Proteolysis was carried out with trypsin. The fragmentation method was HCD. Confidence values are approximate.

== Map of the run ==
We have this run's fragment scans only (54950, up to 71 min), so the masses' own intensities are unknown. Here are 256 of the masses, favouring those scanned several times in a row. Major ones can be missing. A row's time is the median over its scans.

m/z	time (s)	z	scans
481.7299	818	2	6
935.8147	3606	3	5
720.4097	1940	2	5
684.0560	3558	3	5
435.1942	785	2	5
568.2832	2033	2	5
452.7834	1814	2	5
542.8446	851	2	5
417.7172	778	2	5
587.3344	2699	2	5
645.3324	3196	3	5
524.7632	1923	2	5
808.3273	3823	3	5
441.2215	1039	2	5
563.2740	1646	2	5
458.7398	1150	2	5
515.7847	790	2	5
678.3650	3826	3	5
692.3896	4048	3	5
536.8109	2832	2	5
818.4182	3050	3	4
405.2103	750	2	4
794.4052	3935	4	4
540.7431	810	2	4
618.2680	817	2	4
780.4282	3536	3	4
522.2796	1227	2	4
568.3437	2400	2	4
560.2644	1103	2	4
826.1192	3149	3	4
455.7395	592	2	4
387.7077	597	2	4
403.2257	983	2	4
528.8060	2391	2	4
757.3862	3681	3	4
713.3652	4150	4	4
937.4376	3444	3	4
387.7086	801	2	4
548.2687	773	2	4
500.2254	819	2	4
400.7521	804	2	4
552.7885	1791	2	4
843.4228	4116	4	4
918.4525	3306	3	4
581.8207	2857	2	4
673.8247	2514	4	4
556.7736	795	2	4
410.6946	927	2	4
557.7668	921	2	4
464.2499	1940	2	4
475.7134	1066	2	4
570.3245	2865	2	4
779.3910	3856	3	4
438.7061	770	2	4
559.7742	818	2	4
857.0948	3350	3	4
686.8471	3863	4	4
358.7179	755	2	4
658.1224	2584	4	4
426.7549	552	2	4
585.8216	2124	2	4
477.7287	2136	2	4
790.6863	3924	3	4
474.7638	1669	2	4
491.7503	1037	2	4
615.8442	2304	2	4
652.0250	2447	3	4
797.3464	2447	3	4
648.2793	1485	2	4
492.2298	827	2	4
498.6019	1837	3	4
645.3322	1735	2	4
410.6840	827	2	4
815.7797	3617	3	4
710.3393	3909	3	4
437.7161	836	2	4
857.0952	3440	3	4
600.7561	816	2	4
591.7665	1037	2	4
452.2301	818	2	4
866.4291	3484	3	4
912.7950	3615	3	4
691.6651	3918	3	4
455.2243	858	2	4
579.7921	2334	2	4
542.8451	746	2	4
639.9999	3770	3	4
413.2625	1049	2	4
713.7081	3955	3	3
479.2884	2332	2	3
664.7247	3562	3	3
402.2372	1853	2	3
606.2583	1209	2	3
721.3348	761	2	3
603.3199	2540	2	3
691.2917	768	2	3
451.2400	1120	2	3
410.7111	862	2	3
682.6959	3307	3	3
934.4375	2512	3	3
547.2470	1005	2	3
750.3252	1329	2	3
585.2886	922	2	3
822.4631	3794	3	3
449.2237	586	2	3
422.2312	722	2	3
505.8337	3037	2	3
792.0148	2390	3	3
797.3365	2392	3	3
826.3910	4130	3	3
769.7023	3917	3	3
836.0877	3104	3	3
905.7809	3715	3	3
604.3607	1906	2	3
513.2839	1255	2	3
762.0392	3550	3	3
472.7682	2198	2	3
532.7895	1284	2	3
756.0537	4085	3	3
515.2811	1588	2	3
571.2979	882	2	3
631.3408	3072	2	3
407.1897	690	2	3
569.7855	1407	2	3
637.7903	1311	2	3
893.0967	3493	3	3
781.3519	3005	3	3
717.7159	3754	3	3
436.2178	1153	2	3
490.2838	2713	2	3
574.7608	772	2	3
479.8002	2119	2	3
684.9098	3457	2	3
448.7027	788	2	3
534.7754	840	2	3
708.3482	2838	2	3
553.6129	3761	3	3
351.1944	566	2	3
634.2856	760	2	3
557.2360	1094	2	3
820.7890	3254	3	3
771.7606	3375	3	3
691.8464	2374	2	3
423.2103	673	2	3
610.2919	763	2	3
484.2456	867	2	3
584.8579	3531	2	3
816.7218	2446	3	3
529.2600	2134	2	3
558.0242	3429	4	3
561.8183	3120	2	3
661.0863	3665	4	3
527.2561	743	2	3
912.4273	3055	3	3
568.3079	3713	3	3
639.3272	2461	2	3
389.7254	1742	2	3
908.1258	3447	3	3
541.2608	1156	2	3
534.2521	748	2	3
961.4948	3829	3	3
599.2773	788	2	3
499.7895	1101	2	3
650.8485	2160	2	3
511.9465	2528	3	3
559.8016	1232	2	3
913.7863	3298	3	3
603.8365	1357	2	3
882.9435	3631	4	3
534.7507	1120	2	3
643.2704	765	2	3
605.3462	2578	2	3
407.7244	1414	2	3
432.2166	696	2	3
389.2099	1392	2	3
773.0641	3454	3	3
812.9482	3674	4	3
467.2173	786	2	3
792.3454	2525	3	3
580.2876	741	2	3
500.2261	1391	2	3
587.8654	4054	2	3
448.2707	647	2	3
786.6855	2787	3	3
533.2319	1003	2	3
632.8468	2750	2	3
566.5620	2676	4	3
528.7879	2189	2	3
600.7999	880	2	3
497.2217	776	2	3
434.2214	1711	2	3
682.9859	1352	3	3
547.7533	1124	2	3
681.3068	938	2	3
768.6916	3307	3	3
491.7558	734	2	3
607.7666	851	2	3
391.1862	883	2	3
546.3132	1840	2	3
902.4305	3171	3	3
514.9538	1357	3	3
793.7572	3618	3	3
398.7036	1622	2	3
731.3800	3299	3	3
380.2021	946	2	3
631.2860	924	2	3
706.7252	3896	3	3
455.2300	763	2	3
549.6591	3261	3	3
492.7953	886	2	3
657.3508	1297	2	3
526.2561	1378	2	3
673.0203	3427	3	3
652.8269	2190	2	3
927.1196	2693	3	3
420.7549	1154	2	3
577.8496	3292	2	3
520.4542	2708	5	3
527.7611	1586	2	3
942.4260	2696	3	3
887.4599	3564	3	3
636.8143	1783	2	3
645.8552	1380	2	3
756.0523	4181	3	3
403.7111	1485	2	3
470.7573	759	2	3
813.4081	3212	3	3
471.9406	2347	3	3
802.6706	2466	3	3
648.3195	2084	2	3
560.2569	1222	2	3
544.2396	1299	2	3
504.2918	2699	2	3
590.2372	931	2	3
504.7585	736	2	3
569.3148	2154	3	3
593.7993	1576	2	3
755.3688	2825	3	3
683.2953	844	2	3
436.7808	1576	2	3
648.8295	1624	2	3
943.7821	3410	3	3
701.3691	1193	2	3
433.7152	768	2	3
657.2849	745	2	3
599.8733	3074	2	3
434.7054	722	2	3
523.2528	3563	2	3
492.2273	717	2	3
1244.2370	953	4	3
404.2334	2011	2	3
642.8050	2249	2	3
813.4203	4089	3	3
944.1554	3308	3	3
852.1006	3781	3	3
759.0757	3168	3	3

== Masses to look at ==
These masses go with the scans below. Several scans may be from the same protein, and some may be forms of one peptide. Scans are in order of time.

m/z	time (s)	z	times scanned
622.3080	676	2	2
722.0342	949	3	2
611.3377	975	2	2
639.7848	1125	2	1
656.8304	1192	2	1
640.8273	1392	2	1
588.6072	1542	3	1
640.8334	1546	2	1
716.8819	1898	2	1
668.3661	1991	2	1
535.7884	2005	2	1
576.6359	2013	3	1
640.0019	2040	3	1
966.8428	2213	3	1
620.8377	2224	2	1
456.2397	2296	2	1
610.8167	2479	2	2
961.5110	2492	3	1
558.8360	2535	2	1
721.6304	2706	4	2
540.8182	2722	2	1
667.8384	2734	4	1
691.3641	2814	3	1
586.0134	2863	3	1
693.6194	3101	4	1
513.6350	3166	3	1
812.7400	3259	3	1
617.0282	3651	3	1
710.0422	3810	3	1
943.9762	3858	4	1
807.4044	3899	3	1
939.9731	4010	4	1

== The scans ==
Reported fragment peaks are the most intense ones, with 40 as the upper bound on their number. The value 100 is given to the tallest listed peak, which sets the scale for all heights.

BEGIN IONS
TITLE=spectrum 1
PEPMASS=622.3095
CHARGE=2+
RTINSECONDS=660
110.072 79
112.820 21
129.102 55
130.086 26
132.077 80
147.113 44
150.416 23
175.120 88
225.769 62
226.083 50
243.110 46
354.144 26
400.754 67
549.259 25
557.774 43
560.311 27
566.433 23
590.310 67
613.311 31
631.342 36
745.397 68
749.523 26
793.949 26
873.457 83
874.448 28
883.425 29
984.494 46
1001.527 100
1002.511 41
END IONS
Ion assignments:
175.120	y1
226.083	b2-NH3
243.110	b2
354.144	b3-NH3
560.311	y5
613.311	parent-H2O^2
631.342	y6
745.397	y7
873.457	y8
984.494	y9-NH3
1001.527	y9
Sequences that fit:
1. NQQQNANSALR (confidence 0.99)

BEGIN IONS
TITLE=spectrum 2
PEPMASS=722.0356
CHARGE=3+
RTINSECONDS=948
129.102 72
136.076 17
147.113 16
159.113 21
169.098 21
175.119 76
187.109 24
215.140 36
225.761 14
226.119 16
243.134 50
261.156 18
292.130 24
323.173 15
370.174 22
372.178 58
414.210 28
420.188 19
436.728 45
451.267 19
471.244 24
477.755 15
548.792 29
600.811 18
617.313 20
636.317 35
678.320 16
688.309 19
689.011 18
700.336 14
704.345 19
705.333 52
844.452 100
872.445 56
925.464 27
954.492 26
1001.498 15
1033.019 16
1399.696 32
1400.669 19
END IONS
Ion assignments:
129.102	y1-H2O
147.113	y1
159.113	a2
169.098	b2-H2O
187.109	b2
226.119	internal-AGP
261.156	y2
323.173	internal-PGPA
436.728	y7^2
451.267	internal-PGPAK
689.011	y20^3
700.336	y12^2
844.452	b10-H2O
872.445	y7
925.464	y17^2
1001.498	y8
1033.019	y20^2
1399.696	y12
Sequences that fit:
1. VSAGPGPAKPETAEPKEEQNK (confidence 0.90)

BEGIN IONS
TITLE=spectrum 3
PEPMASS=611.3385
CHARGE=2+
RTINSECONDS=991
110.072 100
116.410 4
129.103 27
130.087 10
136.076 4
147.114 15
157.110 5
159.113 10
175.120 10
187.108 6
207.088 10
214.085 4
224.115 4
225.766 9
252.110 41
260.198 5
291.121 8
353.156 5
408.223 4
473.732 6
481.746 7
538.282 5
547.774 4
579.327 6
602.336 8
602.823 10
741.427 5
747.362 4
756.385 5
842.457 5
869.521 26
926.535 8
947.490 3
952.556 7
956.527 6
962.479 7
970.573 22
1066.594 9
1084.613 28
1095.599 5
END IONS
Ion assignments:
110.072	imm(H)
129.103	y1-H2O
130.087	y1-NH3
147.114	y1
224.115	a2
252.110	b2
260.198	y2
353.156	b3
408.223	b7-H2O^2
481.746	b8^2
538.282	b9^2
602.336	parent-H2O^2
602.823	parent-NH3^2
869.521	y7
952.556	y8-H2O
962.479	b8
970.573	y8
1066.594	y9-H2O
1084.613	y9
Sequences that fit:
1. HNTPNRLELK (confidence 0.99)

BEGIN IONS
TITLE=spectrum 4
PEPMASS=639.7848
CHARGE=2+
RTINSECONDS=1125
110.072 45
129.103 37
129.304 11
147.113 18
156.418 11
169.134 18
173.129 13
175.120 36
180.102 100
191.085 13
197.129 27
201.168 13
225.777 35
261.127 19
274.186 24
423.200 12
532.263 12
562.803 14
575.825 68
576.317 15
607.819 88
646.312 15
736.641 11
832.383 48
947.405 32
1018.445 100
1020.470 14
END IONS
Ion assignments:
175.120	y1
197.129	b2-CH4SO
261.127	b2
274.186	y2
646.312	y5
832.383	y7
947.405	y8
1018.445	y9
Sequences that fit:
1. LM[+15.9949]ADGEENEVR (confidence 0.99)

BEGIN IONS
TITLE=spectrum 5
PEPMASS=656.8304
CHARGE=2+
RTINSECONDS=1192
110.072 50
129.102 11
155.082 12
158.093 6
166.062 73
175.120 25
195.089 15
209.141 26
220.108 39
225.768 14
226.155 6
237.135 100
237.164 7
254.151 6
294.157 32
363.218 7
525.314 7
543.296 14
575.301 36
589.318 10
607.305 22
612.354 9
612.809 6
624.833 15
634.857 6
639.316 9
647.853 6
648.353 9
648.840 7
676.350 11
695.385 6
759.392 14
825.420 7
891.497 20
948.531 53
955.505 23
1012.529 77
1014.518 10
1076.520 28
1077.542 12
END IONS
Ion assignments:
110.072	imm(H)
158.093	y1-NH3
175.120	y1
209.141	a2
237.135	b2
254.151	internal-GPV
294.157	b3
525.314	y5-CH4SO
575.301	y11-CH4SO^2
589.318	y5
607.305	y11^2
624.833	parent-CH4SO^2
676.350	y6
955.505	y9-CH4SO
1012.529	y10-CH4SO
1076.520	y10
Sequences that fit:
1. VHGPVM[+15.9949]SPAVM[+15.9949]R (confidence 0.99)

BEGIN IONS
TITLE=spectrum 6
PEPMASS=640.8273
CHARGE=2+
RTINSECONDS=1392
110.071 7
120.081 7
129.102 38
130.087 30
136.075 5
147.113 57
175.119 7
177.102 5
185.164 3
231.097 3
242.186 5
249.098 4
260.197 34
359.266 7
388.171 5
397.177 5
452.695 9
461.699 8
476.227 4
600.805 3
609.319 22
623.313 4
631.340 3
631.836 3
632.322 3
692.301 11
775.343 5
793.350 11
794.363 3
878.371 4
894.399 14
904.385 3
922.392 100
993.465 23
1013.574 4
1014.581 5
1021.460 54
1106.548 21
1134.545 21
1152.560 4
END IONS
Ion assignments:
120.081	imm(F)
129.102	y1-H2O
130.087	y1-NH3
147.113	y1
177.102	a2
231.097	internal-ET
242.186	y2-H2O
260.197	y2
359.266	y3
388.171	b7-H2O^2
397.177	b7^2
452.695	b8-H2O^2
461.699	b8^2
476.227	b4
692.301	b6
775.343	b7-H2O
793.350	b7
894.399	a8
904.385	b8-H2O
922.392	b8
993.465	a9
1021.460	b9
1106.548	a10
1134.545	b10
Sequences that fit:
1. GFRDSETEVLK (confidence 0.99)

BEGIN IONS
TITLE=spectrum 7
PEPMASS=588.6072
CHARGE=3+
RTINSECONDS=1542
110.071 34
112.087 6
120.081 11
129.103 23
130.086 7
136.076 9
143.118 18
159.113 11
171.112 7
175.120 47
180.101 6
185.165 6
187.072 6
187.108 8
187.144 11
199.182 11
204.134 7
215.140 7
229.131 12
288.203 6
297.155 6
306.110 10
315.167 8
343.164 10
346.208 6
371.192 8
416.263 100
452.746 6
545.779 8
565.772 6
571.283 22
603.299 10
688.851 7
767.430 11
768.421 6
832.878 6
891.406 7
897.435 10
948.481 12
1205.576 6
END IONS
Ion assignments:
110.071	imm(H)
112.087	imm(R-NH3)
159.113	a2
175.120	y1
187.108	b2
288.203	y2
452.746	y7^2
545.779	y9^2
603.299	y10^2
767.430	y6
832.878	y14^2
1205.576	y10
Sequences that fit:
1. VSDEQN[+0.9840]GEHGWVHLR (confidence 0.98)

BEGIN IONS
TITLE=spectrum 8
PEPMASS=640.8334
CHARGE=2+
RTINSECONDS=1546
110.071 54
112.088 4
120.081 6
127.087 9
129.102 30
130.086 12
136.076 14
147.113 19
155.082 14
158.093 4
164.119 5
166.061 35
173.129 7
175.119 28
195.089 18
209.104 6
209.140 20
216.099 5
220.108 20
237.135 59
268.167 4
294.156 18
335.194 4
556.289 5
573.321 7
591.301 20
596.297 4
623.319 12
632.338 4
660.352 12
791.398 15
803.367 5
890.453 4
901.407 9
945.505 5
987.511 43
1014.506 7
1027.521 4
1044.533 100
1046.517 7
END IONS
Against scan 5, this peptide measures about 31.99 Da lighter. The peaks in common include scan 5's b2, b3 and y1. Shifted by that mass, divided by the ion's charge: scan 5's y10 to 1044.533, y11^2 to 591.301.
Ion assignments:
110.071	imm(H)
112.088	imm(R-NH3)
127.087	internal-GP-CO
155.082	internal-GP
158.093	y1-NH3
175.119	y1
195.089	internal-HG
209.140	a2
237.135	b2
268.167	internal-PAV
294.156	b3
556.289	y5-NH3
573.321	y5
591.301	y11^2
660.352	y6
791.398	y7
890.453	y8
987.511	y9
1027.521	y10-NH3
1044.533	y10
Sequences that fit:
1. VHGPVMSPAVMR (confidence 0.99)

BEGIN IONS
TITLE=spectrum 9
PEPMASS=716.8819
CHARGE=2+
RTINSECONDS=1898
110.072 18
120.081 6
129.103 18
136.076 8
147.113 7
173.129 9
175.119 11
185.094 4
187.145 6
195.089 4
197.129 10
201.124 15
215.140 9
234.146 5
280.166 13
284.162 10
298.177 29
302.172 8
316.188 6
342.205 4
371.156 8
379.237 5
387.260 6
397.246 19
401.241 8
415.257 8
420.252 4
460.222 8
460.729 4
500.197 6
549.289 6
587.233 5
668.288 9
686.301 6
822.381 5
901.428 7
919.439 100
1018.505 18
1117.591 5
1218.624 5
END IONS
Ion assignments:
129.103	y1-H2O
147.113	y1
173.129	internal-TV-CO
187.145	a2
197.129	b2-H2O
201.124	internal-TV
215.140	b2
234.146	y2
284.162	internal-TTV-H2O
298.177	b3-H2O
302.172	internal-TTV
316.188	b3
371.156	internal-PGTD
387.260	a4
397.246	b4-H2O
401.241	internal-TTVV
415.257	b4
460.222	y9^2
500.197	internal-PGTDE
549.289	y5
587.233	internal-PGTDES
822.381	y8
901.428	y9-H2O
919.439	y9
1018.505	y10
1218.624	y12
Sequences that fit:
1. ITTVVPGTDESVSK (confidence 0.99)

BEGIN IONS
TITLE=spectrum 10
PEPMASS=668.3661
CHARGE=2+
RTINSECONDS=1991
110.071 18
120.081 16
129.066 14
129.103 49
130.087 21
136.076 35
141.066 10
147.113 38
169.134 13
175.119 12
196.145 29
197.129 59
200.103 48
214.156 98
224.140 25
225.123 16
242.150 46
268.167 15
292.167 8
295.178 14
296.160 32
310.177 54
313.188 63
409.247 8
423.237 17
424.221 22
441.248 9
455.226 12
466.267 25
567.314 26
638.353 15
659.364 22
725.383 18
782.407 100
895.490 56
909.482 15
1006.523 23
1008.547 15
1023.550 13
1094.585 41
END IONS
Ion assignments:
129.103	y1-H2O
130.087	y1-NH3
136.076	imm(Y)
147.113	y1
200.103	internal-AQ
214.156	a2
224.140	b2-H2O
225.123	b2-NH3
242.150	b2
292.167	y2-H2O
295.178	b3-H2O
296.160	b3-NH3
310.177	y2
313.188	b3
409.247	y3
423.237	b4-H2O
424.221	b4-NH3
441.248	b4
466.267	y4
567.314	y5
638.353	y6
659.364	parent-H2O^2
725.383	y7
782.407	y8
895.490	y9
909.482	b10-H2O
1006.523	y10-NH3
1008.547	b11-H2O
1023.550	y10
1094.585	y11
Sequences that fit:
1. QLAQLGSATGVYK (confidence 0.99)

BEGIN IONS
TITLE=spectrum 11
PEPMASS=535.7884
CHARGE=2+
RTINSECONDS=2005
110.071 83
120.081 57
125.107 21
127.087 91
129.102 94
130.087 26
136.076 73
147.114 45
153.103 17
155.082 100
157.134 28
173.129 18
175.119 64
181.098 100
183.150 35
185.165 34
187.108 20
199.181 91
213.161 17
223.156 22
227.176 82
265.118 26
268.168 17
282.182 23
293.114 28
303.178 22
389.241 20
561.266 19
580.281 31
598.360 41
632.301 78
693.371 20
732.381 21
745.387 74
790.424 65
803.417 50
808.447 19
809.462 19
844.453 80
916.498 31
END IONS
Ion assignments:
127.087	a2
129.102	y1-H2O
130.087	y1-NH3
147.114	y1
155.082	b2
268.168	b3
282.182	internal-PLA
389.241	y3
732.381	y6
803.417	y7
916.498	y8
Sequences that fit:
1. GPLADEVLEK (confidence 0.99)

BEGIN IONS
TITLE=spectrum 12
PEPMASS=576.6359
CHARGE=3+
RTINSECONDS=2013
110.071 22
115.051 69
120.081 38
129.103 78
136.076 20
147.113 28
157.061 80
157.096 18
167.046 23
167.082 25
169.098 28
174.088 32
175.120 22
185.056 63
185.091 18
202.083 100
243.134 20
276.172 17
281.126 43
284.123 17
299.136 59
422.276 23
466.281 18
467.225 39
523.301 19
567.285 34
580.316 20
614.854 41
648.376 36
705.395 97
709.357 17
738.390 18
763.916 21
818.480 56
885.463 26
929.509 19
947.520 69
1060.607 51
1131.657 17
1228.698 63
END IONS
Ion assignments:
120.081	imm(F)
129.103	y1-H2O
147.113	y1
157.096	internal-PS-CO
167.082	internal-PS-H2O
169.098	internal-PA
174.088	a2
185.056	b2-NH3
185.091	internal-PS
202.083	b2
243.134	internal-IE
276.172	internal-FK
281.126	b3-H2O
284.123	internal-GPE
299.136	b3
422.276	y3
467.225	internal-PSNPA
614.854	y11^2
648.376	y5
705.395	y6
763.916	y14^2
818.480	y7
929.509	y8-H2O
947.520	y8
1060.607	y9
1228.698	y11
Sequences that fit:
1. SNPSNPAIELGPEFKK (confidence 0.99)

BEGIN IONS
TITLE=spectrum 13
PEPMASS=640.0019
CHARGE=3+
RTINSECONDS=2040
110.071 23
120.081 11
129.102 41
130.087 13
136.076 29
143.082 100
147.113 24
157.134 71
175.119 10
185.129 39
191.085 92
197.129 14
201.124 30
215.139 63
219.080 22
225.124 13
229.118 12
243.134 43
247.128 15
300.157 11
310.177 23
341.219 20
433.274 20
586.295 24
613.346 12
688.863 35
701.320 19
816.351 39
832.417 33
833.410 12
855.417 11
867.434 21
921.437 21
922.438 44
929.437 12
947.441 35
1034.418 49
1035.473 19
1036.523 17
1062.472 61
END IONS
Ion assignments:
129.102	y1-H2O
130.087	y1-NH3
136.076	imm(Y)
147.113	y1
157.134	a2
185.129	b2
310.177	y2
688.863	y11^2
867.434	y14^2
Sequences that fit:
1. ALEIDPDNRDVKLEYK (confidence 0.90)

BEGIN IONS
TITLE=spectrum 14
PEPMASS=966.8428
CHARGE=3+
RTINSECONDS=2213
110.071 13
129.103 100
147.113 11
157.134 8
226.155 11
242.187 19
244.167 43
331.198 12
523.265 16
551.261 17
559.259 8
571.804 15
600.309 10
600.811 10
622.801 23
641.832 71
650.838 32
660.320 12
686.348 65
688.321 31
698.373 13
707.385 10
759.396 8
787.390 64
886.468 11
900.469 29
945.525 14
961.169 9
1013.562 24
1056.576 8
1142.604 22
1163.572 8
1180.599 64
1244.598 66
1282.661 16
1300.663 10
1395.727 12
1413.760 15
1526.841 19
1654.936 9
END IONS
Ion assignments:
110.071	imm(H)
129.103	y1-H2O
147.113	y1
157.134	a2
226.155	y2-H2O
242.187	internal-LK
244.167	y2
331.198	y3
523.265	a5
551.261	b5
559.259	internal-PNM[+15.9949]VT
571.804	b10^2
600.309	b11^2
600.811	b11^2 iso1
622.801	y12^2
641.832	b12-H2O^2
650.838	b12^2
660.320	a6
686.348	y7
688.321	b6
698.373	b13-H2O^2
707.385	b13^2
759.396	a7
787.390	b7
886.468	y9
900.469	b8
961.169	parent-NH3^3
1013.562	b9
1056.576	b19^2
1142.604	b10
1180.599	y12-CH4SO
1244.598	y12
1282.661	b12-H2O
1300.663	b12
1395.727	b13-H2O
1413.760	b13
1526.841	b14
1654.936	b15
Sequences that fit:
1. ALNDHHVLLEGTLLKPNM[+15.9949]VTPGSNSPK (confidence 0.99)

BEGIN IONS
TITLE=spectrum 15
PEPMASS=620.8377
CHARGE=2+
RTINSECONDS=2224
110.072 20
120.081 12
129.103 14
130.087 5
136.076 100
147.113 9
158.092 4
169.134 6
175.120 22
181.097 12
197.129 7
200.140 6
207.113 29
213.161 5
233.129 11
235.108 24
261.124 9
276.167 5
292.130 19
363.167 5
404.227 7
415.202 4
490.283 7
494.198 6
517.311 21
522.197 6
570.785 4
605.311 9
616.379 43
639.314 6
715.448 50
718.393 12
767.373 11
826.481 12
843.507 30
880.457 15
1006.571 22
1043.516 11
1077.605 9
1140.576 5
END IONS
Ion assignments:
136.076	imm(Y)
158.092	y1-NH3
175.120	y1
207.113	a2
213.161	internal-VL
235.108	b2
276.167	y2
292.130	internal-YQ
363.167	internal-AYQ
404.227	y3
517.311	y4
616.379	y5
715.448	y6
826.481	y7-NH3
843.507	y7
1006.571	y8
1077.605	y9
Sequences that fit:
1. YAYQVVLQTR (confidence 0.99)

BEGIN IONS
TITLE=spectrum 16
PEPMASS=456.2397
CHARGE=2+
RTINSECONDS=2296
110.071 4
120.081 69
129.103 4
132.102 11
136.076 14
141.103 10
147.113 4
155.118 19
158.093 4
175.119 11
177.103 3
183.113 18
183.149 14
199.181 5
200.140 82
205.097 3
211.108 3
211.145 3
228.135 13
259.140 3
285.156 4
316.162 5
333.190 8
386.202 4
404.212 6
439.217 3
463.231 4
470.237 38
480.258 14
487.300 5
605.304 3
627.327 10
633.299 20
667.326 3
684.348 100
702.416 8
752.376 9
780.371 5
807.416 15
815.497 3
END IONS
Ion assignments:
120.081	imm(F)
158.093	y1-NH3
175.119	y1
177.103	internal-GF-CO
200.140	a2
205.097	internal-GF
211.108	b2-NH3
228.135	b2
259.140	y2-NH3
285.156	b3
316.162	y3-NH3
333.190	y3
463.231	y4-NH3
480.258	y4
627.327	y5
667.326	y6-NH3
684.348	y6
Sequences that fit:
1. NIGFFGTR (confidence 0.99)

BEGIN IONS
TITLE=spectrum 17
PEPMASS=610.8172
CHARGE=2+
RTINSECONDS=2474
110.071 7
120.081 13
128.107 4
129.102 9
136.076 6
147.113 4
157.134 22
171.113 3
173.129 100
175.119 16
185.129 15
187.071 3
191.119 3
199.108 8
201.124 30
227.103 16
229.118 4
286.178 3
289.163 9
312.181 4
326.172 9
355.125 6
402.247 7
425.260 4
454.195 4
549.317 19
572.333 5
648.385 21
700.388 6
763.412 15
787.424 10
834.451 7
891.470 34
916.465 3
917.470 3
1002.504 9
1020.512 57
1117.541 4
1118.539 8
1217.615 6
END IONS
Ion assignments:
120.081	imm(F)
171.113	internal-LG
173.129	a2
175.119	y1
187.071	internal-EG
201.124	b2
229.118	internal-VE
289.163	y3
402.247	y4
549.317	y5
648.385	y6
763.412	y7
834.451	y8
891.470	y9
1002.504	y10-H2O
1020.512	y10
Sequences that fit:
1. TVEGADVFLGGR (confidence 0.99)
Probably mixed in: ALTPEVVNSESGAFLHR, charge 3, m/z 609.65; its peaks: b2 185.129, b3 286.178, y2 312.181, y3 425.260, y4 572.333, y6 700.388, y7 787.424, y8 916.465, y10 1117.541

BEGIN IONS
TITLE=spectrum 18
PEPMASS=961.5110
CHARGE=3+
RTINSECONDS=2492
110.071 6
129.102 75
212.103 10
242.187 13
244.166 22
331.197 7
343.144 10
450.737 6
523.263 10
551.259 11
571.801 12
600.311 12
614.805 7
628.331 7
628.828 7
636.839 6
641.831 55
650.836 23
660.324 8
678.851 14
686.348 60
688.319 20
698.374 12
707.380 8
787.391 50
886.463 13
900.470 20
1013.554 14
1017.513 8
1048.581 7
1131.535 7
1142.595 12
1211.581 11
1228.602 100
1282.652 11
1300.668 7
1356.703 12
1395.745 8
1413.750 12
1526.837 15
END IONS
Compared with scan 14, this peptide measures about 16.00 Da lighter. The peaks in common include that scan's b12^2, b13, b13^2, b14, y2, y3, y7 and y9. Moved by the same mass, divided by the ion's charge: scan 14's b19^2 to 1048.581, y12 to 1228.602, y12^2 to 614.805.
Ion assignments:
110.071	imm(H)
129.102	y1-H2O
212.103	internal-PN
242.187	internal-LK
244.166	y2
331.197	y3
343.144	internal-PNM
450.737	b8^2
523.263	a5
551.259	b5
571.801	b10^2
600.311	b11^2
614.805	y12^2
641.831	b12-H2O^2
650.836	b12^2
660.324	a6
678.851	y13^2
686.348	y7
688.319	b6
698.374	b13-H2O^2
707.380	b13^2
787.391	b7
886.463	y9
900.470	b8
1013.554	b9
1017.513	y10
1048.581	b19^2
1131.535	y11
1142.595	b10
1211.581	y12-NH3
1228.602	y12
1282.652	b12-H2O
1300.668	b12
1356.703	y13
1395.745	b13-H2O
1413.750	b13
1526.837	b14
Sequences that fit:
1. ALNDHHVLLEGTLLKPNMVTPGSNSPK (confidence 0.99)

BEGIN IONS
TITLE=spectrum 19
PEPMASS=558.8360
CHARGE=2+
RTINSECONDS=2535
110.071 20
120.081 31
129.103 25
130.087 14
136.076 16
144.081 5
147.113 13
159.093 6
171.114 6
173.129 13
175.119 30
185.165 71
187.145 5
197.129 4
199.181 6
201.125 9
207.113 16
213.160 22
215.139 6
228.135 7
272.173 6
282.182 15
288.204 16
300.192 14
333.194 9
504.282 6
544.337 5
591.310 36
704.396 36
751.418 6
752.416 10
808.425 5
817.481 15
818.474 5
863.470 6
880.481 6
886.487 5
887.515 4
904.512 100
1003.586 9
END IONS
Ion assignments:
173.129	internal-LS-CO
175.119	y1
185.165	a2
201.125	internal-LS
213.160	b2
282.182	b3-H2O
288.204	y2
300.192	b3
504.282	y4
591.310	y5
704.396	y6
817.481	y7
904.512	y8
Sequences that fit:
1. VLSLISSEIR (confidence 0.99)

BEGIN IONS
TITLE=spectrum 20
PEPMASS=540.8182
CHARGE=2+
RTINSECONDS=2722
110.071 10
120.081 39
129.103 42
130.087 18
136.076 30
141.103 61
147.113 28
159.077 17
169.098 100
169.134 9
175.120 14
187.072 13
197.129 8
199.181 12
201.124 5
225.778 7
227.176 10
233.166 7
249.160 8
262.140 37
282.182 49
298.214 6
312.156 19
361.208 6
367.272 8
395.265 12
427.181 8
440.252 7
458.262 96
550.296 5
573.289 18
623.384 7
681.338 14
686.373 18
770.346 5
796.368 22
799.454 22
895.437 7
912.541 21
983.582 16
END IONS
Ion assignments:
129.103	y1-H2O
130.087	y1-NH3
141.103	a2
147.113	y1
169.098	b2
169.134	internal-PV-CO
197.129	internal-PV
199.181	internal-LL-CO
227.176	internal-LL
262.140	y2
282.182	b3
298.214	internal-ALL
312.156	internal-DPV
361.208	y3
367.272	a4
395.265	b4
427.181	internal-DPVD
440.252	y4-H2O
458.262	y4
573.289	y5
623.384	b6
686.373	y6
799.454	y7
912.541	y8
983.582	y9
Sequences that fit:
1. PALLIDPVDK (confidence 0.99)

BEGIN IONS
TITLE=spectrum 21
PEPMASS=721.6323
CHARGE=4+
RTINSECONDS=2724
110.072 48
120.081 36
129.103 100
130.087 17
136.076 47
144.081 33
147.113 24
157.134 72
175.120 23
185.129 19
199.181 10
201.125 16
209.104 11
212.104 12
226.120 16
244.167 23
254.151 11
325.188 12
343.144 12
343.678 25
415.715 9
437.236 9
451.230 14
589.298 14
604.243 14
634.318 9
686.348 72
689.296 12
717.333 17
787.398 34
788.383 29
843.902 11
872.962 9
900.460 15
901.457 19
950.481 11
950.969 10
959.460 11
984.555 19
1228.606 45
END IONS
Compared with scan 18, the neutral mass is about 0.99 Da heavier. The peaks in common include scan 18's y2, y7 and y12. Shifted by that mass, divided by the ion's charge: scan 18's b6 to 689.296, b8 to 901.457, b8^2 to 451.230.
Ion assignments:
110.072	imm(H)
129.103	y1-H2O
130.087	y1-NH3
147.113	y1
157.134	a2
185.129	b2
201.125	internal-VT
212.104	internal-PN
244.167	y2
343.144	internal-PNM
343.678	y7^2
451.230	b8^2
589.298	y6
686.348	y7
689.296	b6
787.398	y8
900.460	y25^3
901.457	b8
1228.606	y12
Sequences that fit:
1. ALN[+0.9840]DHHVLLEGTLLKPNMVTPGSNSPK (confidence 0.85)

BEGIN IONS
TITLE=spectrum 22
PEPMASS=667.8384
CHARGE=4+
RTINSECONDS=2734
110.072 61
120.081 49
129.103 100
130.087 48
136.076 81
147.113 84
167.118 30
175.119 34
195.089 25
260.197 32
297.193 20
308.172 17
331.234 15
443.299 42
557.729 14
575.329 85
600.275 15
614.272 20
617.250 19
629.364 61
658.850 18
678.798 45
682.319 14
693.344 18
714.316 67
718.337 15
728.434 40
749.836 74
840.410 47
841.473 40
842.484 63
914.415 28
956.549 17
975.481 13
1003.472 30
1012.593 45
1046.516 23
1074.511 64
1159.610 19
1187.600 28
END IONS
Ion assignments:
110.072	imm(H)
129.103	y1-H2O
130.087	y1-NH3
147.113	y1
297.193	internal-PAK
443.299	y4
557.729	b9^2
614.272	b10^2
617.250	b5
629.364	y6
678.798	b11^2
714.316	b12^2
728.434	y7
749.836	b13^2
914.415	b16^2
956.549	y9
Sequences that fit:
1. TDREDVHM[+15.9949]NIEAALTDLVGEPAKK (confidence 0.99)

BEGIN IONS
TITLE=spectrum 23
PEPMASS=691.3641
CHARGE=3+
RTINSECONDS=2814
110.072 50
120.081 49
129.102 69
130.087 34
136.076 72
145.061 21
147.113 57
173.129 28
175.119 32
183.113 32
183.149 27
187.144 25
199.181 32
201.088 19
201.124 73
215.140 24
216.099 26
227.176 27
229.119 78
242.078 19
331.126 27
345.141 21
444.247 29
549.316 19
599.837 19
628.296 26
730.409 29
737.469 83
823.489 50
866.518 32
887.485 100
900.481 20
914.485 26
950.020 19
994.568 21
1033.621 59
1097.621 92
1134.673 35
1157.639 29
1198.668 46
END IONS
Ion assignments:
110.072	imm(H)
120.081	imm(F)
129.102	y1-H2O
130.087	y1-NH3
145.061	internal-SG
147.113	y1
187.144	internal-TI-CO
201.088	internal-AE
201.124	a2
215.140	internal-TI
216.099	internal-SGA
229.119	b2
331.126	internal-DSGA
345.141	internal-SGAE
444.247	y7^2
549.316	y9^2
599.837	y10^2
628.296	internal-PHM[+15.9949]FV
823.489	y7-CH4SO
887.485	y7
1033.621	y9-CH4SO
1097.621	y9
1134.673	y10-CH4SO
1198.668	y10
Sequences that fit:
1. IDSGAESTITPLPHM[+15.9949]FVIK (confidence 0.90)

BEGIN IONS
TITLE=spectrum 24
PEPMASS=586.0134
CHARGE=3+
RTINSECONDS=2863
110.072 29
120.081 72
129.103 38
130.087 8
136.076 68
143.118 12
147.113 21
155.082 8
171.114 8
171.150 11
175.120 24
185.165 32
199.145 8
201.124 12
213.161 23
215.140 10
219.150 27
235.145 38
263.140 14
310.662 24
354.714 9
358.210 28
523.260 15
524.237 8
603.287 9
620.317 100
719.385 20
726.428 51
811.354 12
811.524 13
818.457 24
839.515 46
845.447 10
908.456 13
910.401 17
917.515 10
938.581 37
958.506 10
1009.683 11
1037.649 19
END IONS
Ion assignments:
120.081	imm(F)
143.118	internal-GI-CO
155.082	internal-PG
171.114	internal-GI
171.150	internal-VV-CO
175.120	y1
185.165	internal-IV-CO
199.145	internal-VV
213.161	internal-IV
310.662	y6^2
354.714	b7-H2O^2
523.260	y5
603.287	y6-NH3
620.317	y6
719.385	y7
726.428	b7
818.457	y8
839.515	b8
917.515	y9
938.581	b9
1037.649	b10
Sequences that fit:
1. RLLNATGIVVVPGSGFR (confidence 0.90)

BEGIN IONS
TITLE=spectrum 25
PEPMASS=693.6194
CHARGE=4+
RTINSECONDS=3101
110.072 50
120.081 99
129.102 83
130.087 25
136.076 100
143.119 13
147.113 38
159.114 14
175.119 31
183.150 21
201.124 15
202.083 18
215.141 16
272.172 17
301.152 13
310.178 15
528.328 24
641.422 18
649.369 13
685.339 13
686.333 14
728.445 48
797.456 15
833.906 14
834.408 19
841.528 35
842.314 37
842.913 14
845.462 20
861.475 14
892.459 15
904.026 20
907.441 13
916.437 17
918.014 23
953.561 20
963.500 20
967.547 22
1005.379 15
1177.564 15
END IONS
Ion assignments:
110.072	imm(H)
120.081	imm(F)
136.076	imm(Y)
175.119	y1
201.124	internal-LS
272.172	y2
528.328	y4
686.333	b12^2
728.445	y6
833.906	b15-H2O^2
834.408	b15-H2O^2 iso1
841.528	y7
842.913	b15^2
907.441	b16-H2O^2
916.437	b16^2
Sequences that fit:
1. KEGNLPLYGFHDPESFVLSIQKPR (confidence 0.90)

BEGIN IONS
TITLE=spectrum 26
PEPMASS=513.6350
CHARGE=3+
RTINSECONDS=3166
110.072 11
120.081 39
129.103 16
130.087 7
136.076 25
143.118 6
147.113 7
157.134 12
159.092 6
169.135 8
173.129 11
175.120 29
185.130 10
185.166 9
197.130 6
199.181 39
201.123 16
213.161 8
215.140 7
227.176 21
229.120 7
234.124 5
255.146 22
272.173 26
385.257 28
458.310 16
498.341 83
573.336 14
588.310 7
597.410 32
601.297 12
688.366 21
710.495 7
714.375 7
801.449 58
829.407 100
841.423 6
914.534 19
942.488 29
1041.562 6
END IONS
Ion assignments:
173.129	a2
175.120	y1
185.166	internal-LV-CO
199.181	internal-LL-CO
201.123	b2
213.161	internal-LV
227.176	internal-LL
229.120	internal-LD
255.146	y2-NH3
272.173	y2
385.257	y3
498.341	y4
597.410	y5
601.297	b5
710.495	y6
714.375	b6
829.407	b7
942.488	b8
1041.562	b9
Sequences that fit:
1. TVRDELDLVLLPR (confidence 0.99)

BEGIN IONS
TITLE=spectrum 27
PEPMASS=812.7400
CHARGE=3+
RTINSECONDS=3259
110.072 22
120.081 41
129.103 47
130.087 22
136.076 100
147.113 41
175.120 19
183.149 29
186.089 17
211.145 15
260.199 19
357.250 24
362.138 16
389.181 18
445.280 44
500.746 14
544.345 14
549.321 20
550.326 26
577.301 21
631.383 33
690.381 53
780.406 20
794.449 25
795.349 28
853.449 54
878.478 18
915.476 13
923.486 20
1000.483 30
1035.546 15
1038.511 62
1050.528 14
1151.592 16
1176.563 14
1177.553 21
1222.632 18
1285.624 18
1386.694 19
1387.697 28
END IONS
Ion assignments:
129.103	y1-H2O
130.087	y1-NH3
136.076	imm(Y)
147.113	y1
186.089	internal-GQ
260.199	y2
362.138	internal-M[+15.9949]VD
445.280	y4
500.746	b8^2
544.345	y5
577.301	b5
631.383	y6
690.381	b6
794.449	y7
853.449	b7
923.486	y8
1000.483	b8
1038.511	y9
1151.592	y10
1222.632	y11
1285.624	b11
Sequences that fit:
1. KGYEVLYM[+15.9949]VDAIDEYSVGQLK (confidence 0.99)

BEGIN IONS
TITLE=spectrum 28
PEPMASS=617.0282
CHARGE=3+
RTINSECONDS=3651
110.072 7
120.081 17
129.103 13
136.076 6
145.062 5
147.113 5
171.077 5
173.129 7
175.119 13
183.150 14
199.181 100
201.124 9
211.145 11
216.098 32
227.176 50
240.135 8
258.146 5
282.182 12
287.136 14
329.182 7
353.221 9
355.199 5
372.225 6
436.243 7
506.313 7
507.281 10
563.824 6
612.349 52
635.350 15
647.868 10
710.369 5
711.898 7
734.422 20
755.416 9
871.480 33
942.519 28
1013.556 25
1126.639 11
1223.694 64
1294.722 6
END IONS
Ion assignments:
110.072	imm(H)
120.081	imm(F)
145.062	internal-SG
173.129	internal-LS-CO
175.119	y1
183.150	internal-PL-CO
199.181	a2
201.124	internal-LS
211.145	internal-PL
216.098	internal-SGA
227.176	b2
240.135	internal-AAP
258.146	internal-LSG
282.182	internal-APL
287.136	internal-SGAA
329.182	internal-LSGA
353.221	internal-AAPL
436.243	y7^2
506.313	y4
507.281	y9^2
563.824	y10^2
612.349	y11^2
635.350	y5
647.868	y12^2
711.898	y14^2
734.422	y6
755.416	y15^2
871.480	y7
942.519	y8
1013.556	y9
1126.639	y10
1223.694	y11
1294.722	y12
Sequences that fit:
1. LILSGAAPLAAHVEAFLR (confidence 0.99)

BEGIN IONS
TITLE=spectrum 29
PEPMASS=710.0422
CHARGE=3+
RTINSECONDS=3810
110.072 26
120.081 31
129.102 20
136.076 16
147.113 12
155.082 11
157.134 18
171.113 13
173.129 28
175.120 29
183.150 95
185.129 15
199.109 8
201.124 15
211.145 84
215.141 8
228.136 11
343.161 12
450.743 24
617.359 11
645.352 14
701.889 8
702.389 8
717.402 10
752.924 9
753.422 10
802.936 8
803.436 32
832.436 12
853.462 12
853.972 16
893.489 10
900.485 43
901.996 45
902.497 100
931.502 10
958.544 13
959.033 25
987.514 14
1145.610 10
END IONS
Ion assignments:
157.134	a2
175.120	y1
185.129	b2
343.161	internal-IND
450.743	y8^2
617.359	y5
803.436	y7
900.485	y8
987.514	y9
Sequences that fit:
1. ALINDLLETSASPGESEILR (confidence 0.90)

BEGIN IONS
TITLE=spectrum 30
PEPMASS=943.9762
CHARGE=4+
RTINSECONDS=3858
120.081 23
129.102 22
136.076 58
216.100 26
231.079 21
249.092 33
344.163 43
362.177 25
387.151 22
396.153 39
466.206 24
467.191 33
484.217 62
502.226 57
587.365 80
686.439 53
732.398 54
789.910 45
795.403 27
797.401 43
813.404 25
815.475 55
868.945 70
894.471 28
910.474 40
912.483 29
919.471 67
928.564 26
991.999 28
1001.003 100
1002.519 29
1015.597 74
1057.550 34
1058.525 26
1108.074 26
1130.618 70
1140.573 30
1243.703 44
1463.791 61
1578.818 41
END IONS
Ion assignments:
129.102	y1-H2O
136.076	imm(Y)
216.100	b2
231.079	internal-M[+15.9949]T-H2O
249.092	internal-M[+15.9949]T
344.163	b3
362.177	internal-IM[+15.9949]T
387.151	internal-EEQ
484.217	b5-H2O
502.226	b5
587.365	y5
686.439	y6
732.398	y13^2
789.910	y14^2
795.403	b8-H2O
813.404	b8
815.475	y7
868.945	y16^2
894.471	b9-H2O
910.474	y17-H2O^2
912.483	b9
919.471	y17^2
928.564	y8
991.999	y18-H2O^2
1001.003	y18^2
1015.597	y9
1057.550	y19^2
1108.074	y20^2
1130.618	y10
1243.703	y11
1463.791	y13
1578.818	y14
Sequences that fit:
1. QSQSAPLTVEEQIM[+15.9949]TIYTGTN[+0.9840]GYLDSLEVGQVRK (confidence 0.90)

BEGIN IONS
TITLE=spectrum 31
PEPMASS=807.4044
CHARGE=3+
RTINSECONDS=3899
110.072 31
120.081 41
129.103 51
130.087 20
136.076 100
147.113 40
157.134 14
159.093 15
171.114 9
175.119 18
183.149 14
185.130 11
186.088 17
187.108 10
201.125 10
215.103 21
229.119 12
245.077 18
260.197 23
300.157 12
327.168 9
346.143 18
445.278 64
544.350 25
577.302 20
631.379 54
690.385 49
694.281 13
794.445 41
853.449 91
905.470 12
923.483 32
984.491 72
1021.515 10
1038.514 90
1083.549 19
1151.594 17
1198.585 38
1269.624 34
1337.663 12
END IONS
Against scan 27, this peptide measures about 16.01 Da lighter. The peaks in common include scan 27's y2, y4, y5, y6, y7, y8, y9 and y10. Moved by the same mass: that scan's b8 to 984.491, b11 to 1269.624.
Ion assignments:
129.103	y1-H2O
130.087	y1-NH3
136.076	imm(Y)
147.113	y1
157.134	internal-AI-CO
185.130	internal-AI
186.088	internal-GQ
187.108	internal-SV
201.125	internal-EV-CO
215.103	internal-VD
229.119	internal-EV
245.077	internal-DE
260.197	y2
300.157	internal-DAI
346.143	internal-MVD
445.278	y4
544.350	y5
577.302	b5
631.379	y6
690.385	b6
794.445	y7
853.449	b7
905.470	y8-H2O
923.483	y8
984.491	b8
1038.514	y9
1083.549	b9
1151.594	y10
1198.585	b10
1269.624	b11
1337.663	y12
Sequences that fit:
1. KGYEVLYMVDAIDEYSVGQLK (confidence 0.99)

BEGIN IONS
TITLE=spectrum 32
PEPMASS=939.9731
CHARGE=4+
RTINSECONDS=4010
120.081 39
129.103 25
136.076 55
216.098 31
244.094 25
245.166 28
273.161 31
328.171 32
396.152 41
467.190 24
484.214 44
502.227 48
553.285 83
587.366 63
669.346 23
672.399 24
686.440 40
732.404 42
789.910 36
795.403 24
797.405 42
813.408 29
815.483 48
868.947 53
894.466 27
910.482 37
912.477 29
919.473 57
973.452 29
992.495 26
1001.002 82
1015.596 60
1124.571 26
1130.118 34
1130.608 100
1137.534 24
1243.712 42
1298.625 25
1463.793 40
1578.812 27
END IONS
Relative to scan 30, this peptide measures about 16.01 Da lighter. Recurring here: scan 30's y11, y13, y13^2, y14, y14^2, y16^2, y17^2 and y18^2.
Ion assignments:
129.103	y1-H2O
136.076	imm(Y)
216.098	b2
484.214	b5-H2O
502.227	b5
587.366	y5
669.346	internal-PLTVEE
686.440	y6
732.404	y13^2
789.910	y14^2
795.403	b8-H2O
813.408	b8
815.483	y7
868.947	y16^2
894.466	b9-H2O
912.477	b9
919.473	y17^2
992.495	y18-NH3^2
1001.002	y18^2
1015.596	y9
1130.608	y10
1243.712	y11
1298.625	b12
1463.793	y13
1578.812	y14
Sequences that fit:
1. QSQSAPLTVEEQIMTIYTGTN[+0.9840]GYLDSLEVGQVRK (confidence 0.90)

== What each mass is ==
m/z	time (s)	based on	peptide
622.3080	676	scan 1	NQQQNANSALR
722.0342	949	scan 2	VSAGPGPAKPETAEPKEEQNK
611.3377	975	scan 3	HNTPNRLELK
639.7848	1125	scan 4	LM[+15.9949]ADGEENEVR
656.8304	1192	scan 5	VHGPVM[+15.9949]SPAVM[+15.9949]R
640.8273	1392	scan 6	GFRDSETEVLK
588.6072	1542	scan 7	VSDEQN[+0.9840]GEHGWVHLR
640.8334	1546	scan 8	VHGPVMSPAVMR
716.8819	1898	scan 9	ITTVVPGTDESVSK
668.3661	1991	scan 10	QLAQLGSATGVYK
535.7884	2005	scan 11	GPLADEVLEK
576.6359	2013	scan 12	SNPSNPAIELGPEFKK
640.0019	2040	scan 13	ALEIDPDNRDVKLEYK
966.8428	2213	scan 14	ALNDHHVLLEGTLLKPNM[+15.9949]VTPGSNSPK
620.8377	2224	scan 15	YAYQVVLQTR
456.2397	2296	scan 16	NIGFFGTR
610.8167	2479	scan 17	TVEGADVFLGGR
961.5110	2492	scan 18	ALNDHHVLLEGTLLKPNMVTPGSNSPK
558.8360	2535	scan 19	VLSLISSEIR
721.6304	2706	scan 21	ALN[+0.9840]DHHVLLEGTLLKPNMVTPGSNSPK
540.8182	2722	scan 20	PALLIDPVDK
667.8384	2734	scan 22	TDREDVHM[+15.9949]NIEAALTDLVGEPAKK
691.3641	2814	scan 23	IDSGAESTITPLPHM[+15.9949]FVIK
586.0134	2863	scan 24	RLLNATGIVVVPGSGFR
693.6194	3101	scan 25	KEGNLPLYGFHDPESFVLSIQKPR
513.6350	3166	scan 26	TVRDELDLVLLPR
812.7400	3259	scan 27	KGYEVLYM[+15.9949]VDAIDEYSVGQLK
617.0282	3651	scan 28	LILSGAAPLAAHVEAFLR
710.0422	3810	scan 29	ALINDLLETSASPGESEILR
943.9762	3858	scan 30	QSQSAPLTVEEQIM[+15.9949]TIYTGTN[+0.9840]GYLDSLEVGQVRK
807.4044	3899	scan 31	KGYEVLYMVDAIDEYSVGQLK
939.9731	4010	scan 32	QSQSAPLTVEEQIMTIYTGTN[+0.9840]GYLDSLEVGQVRK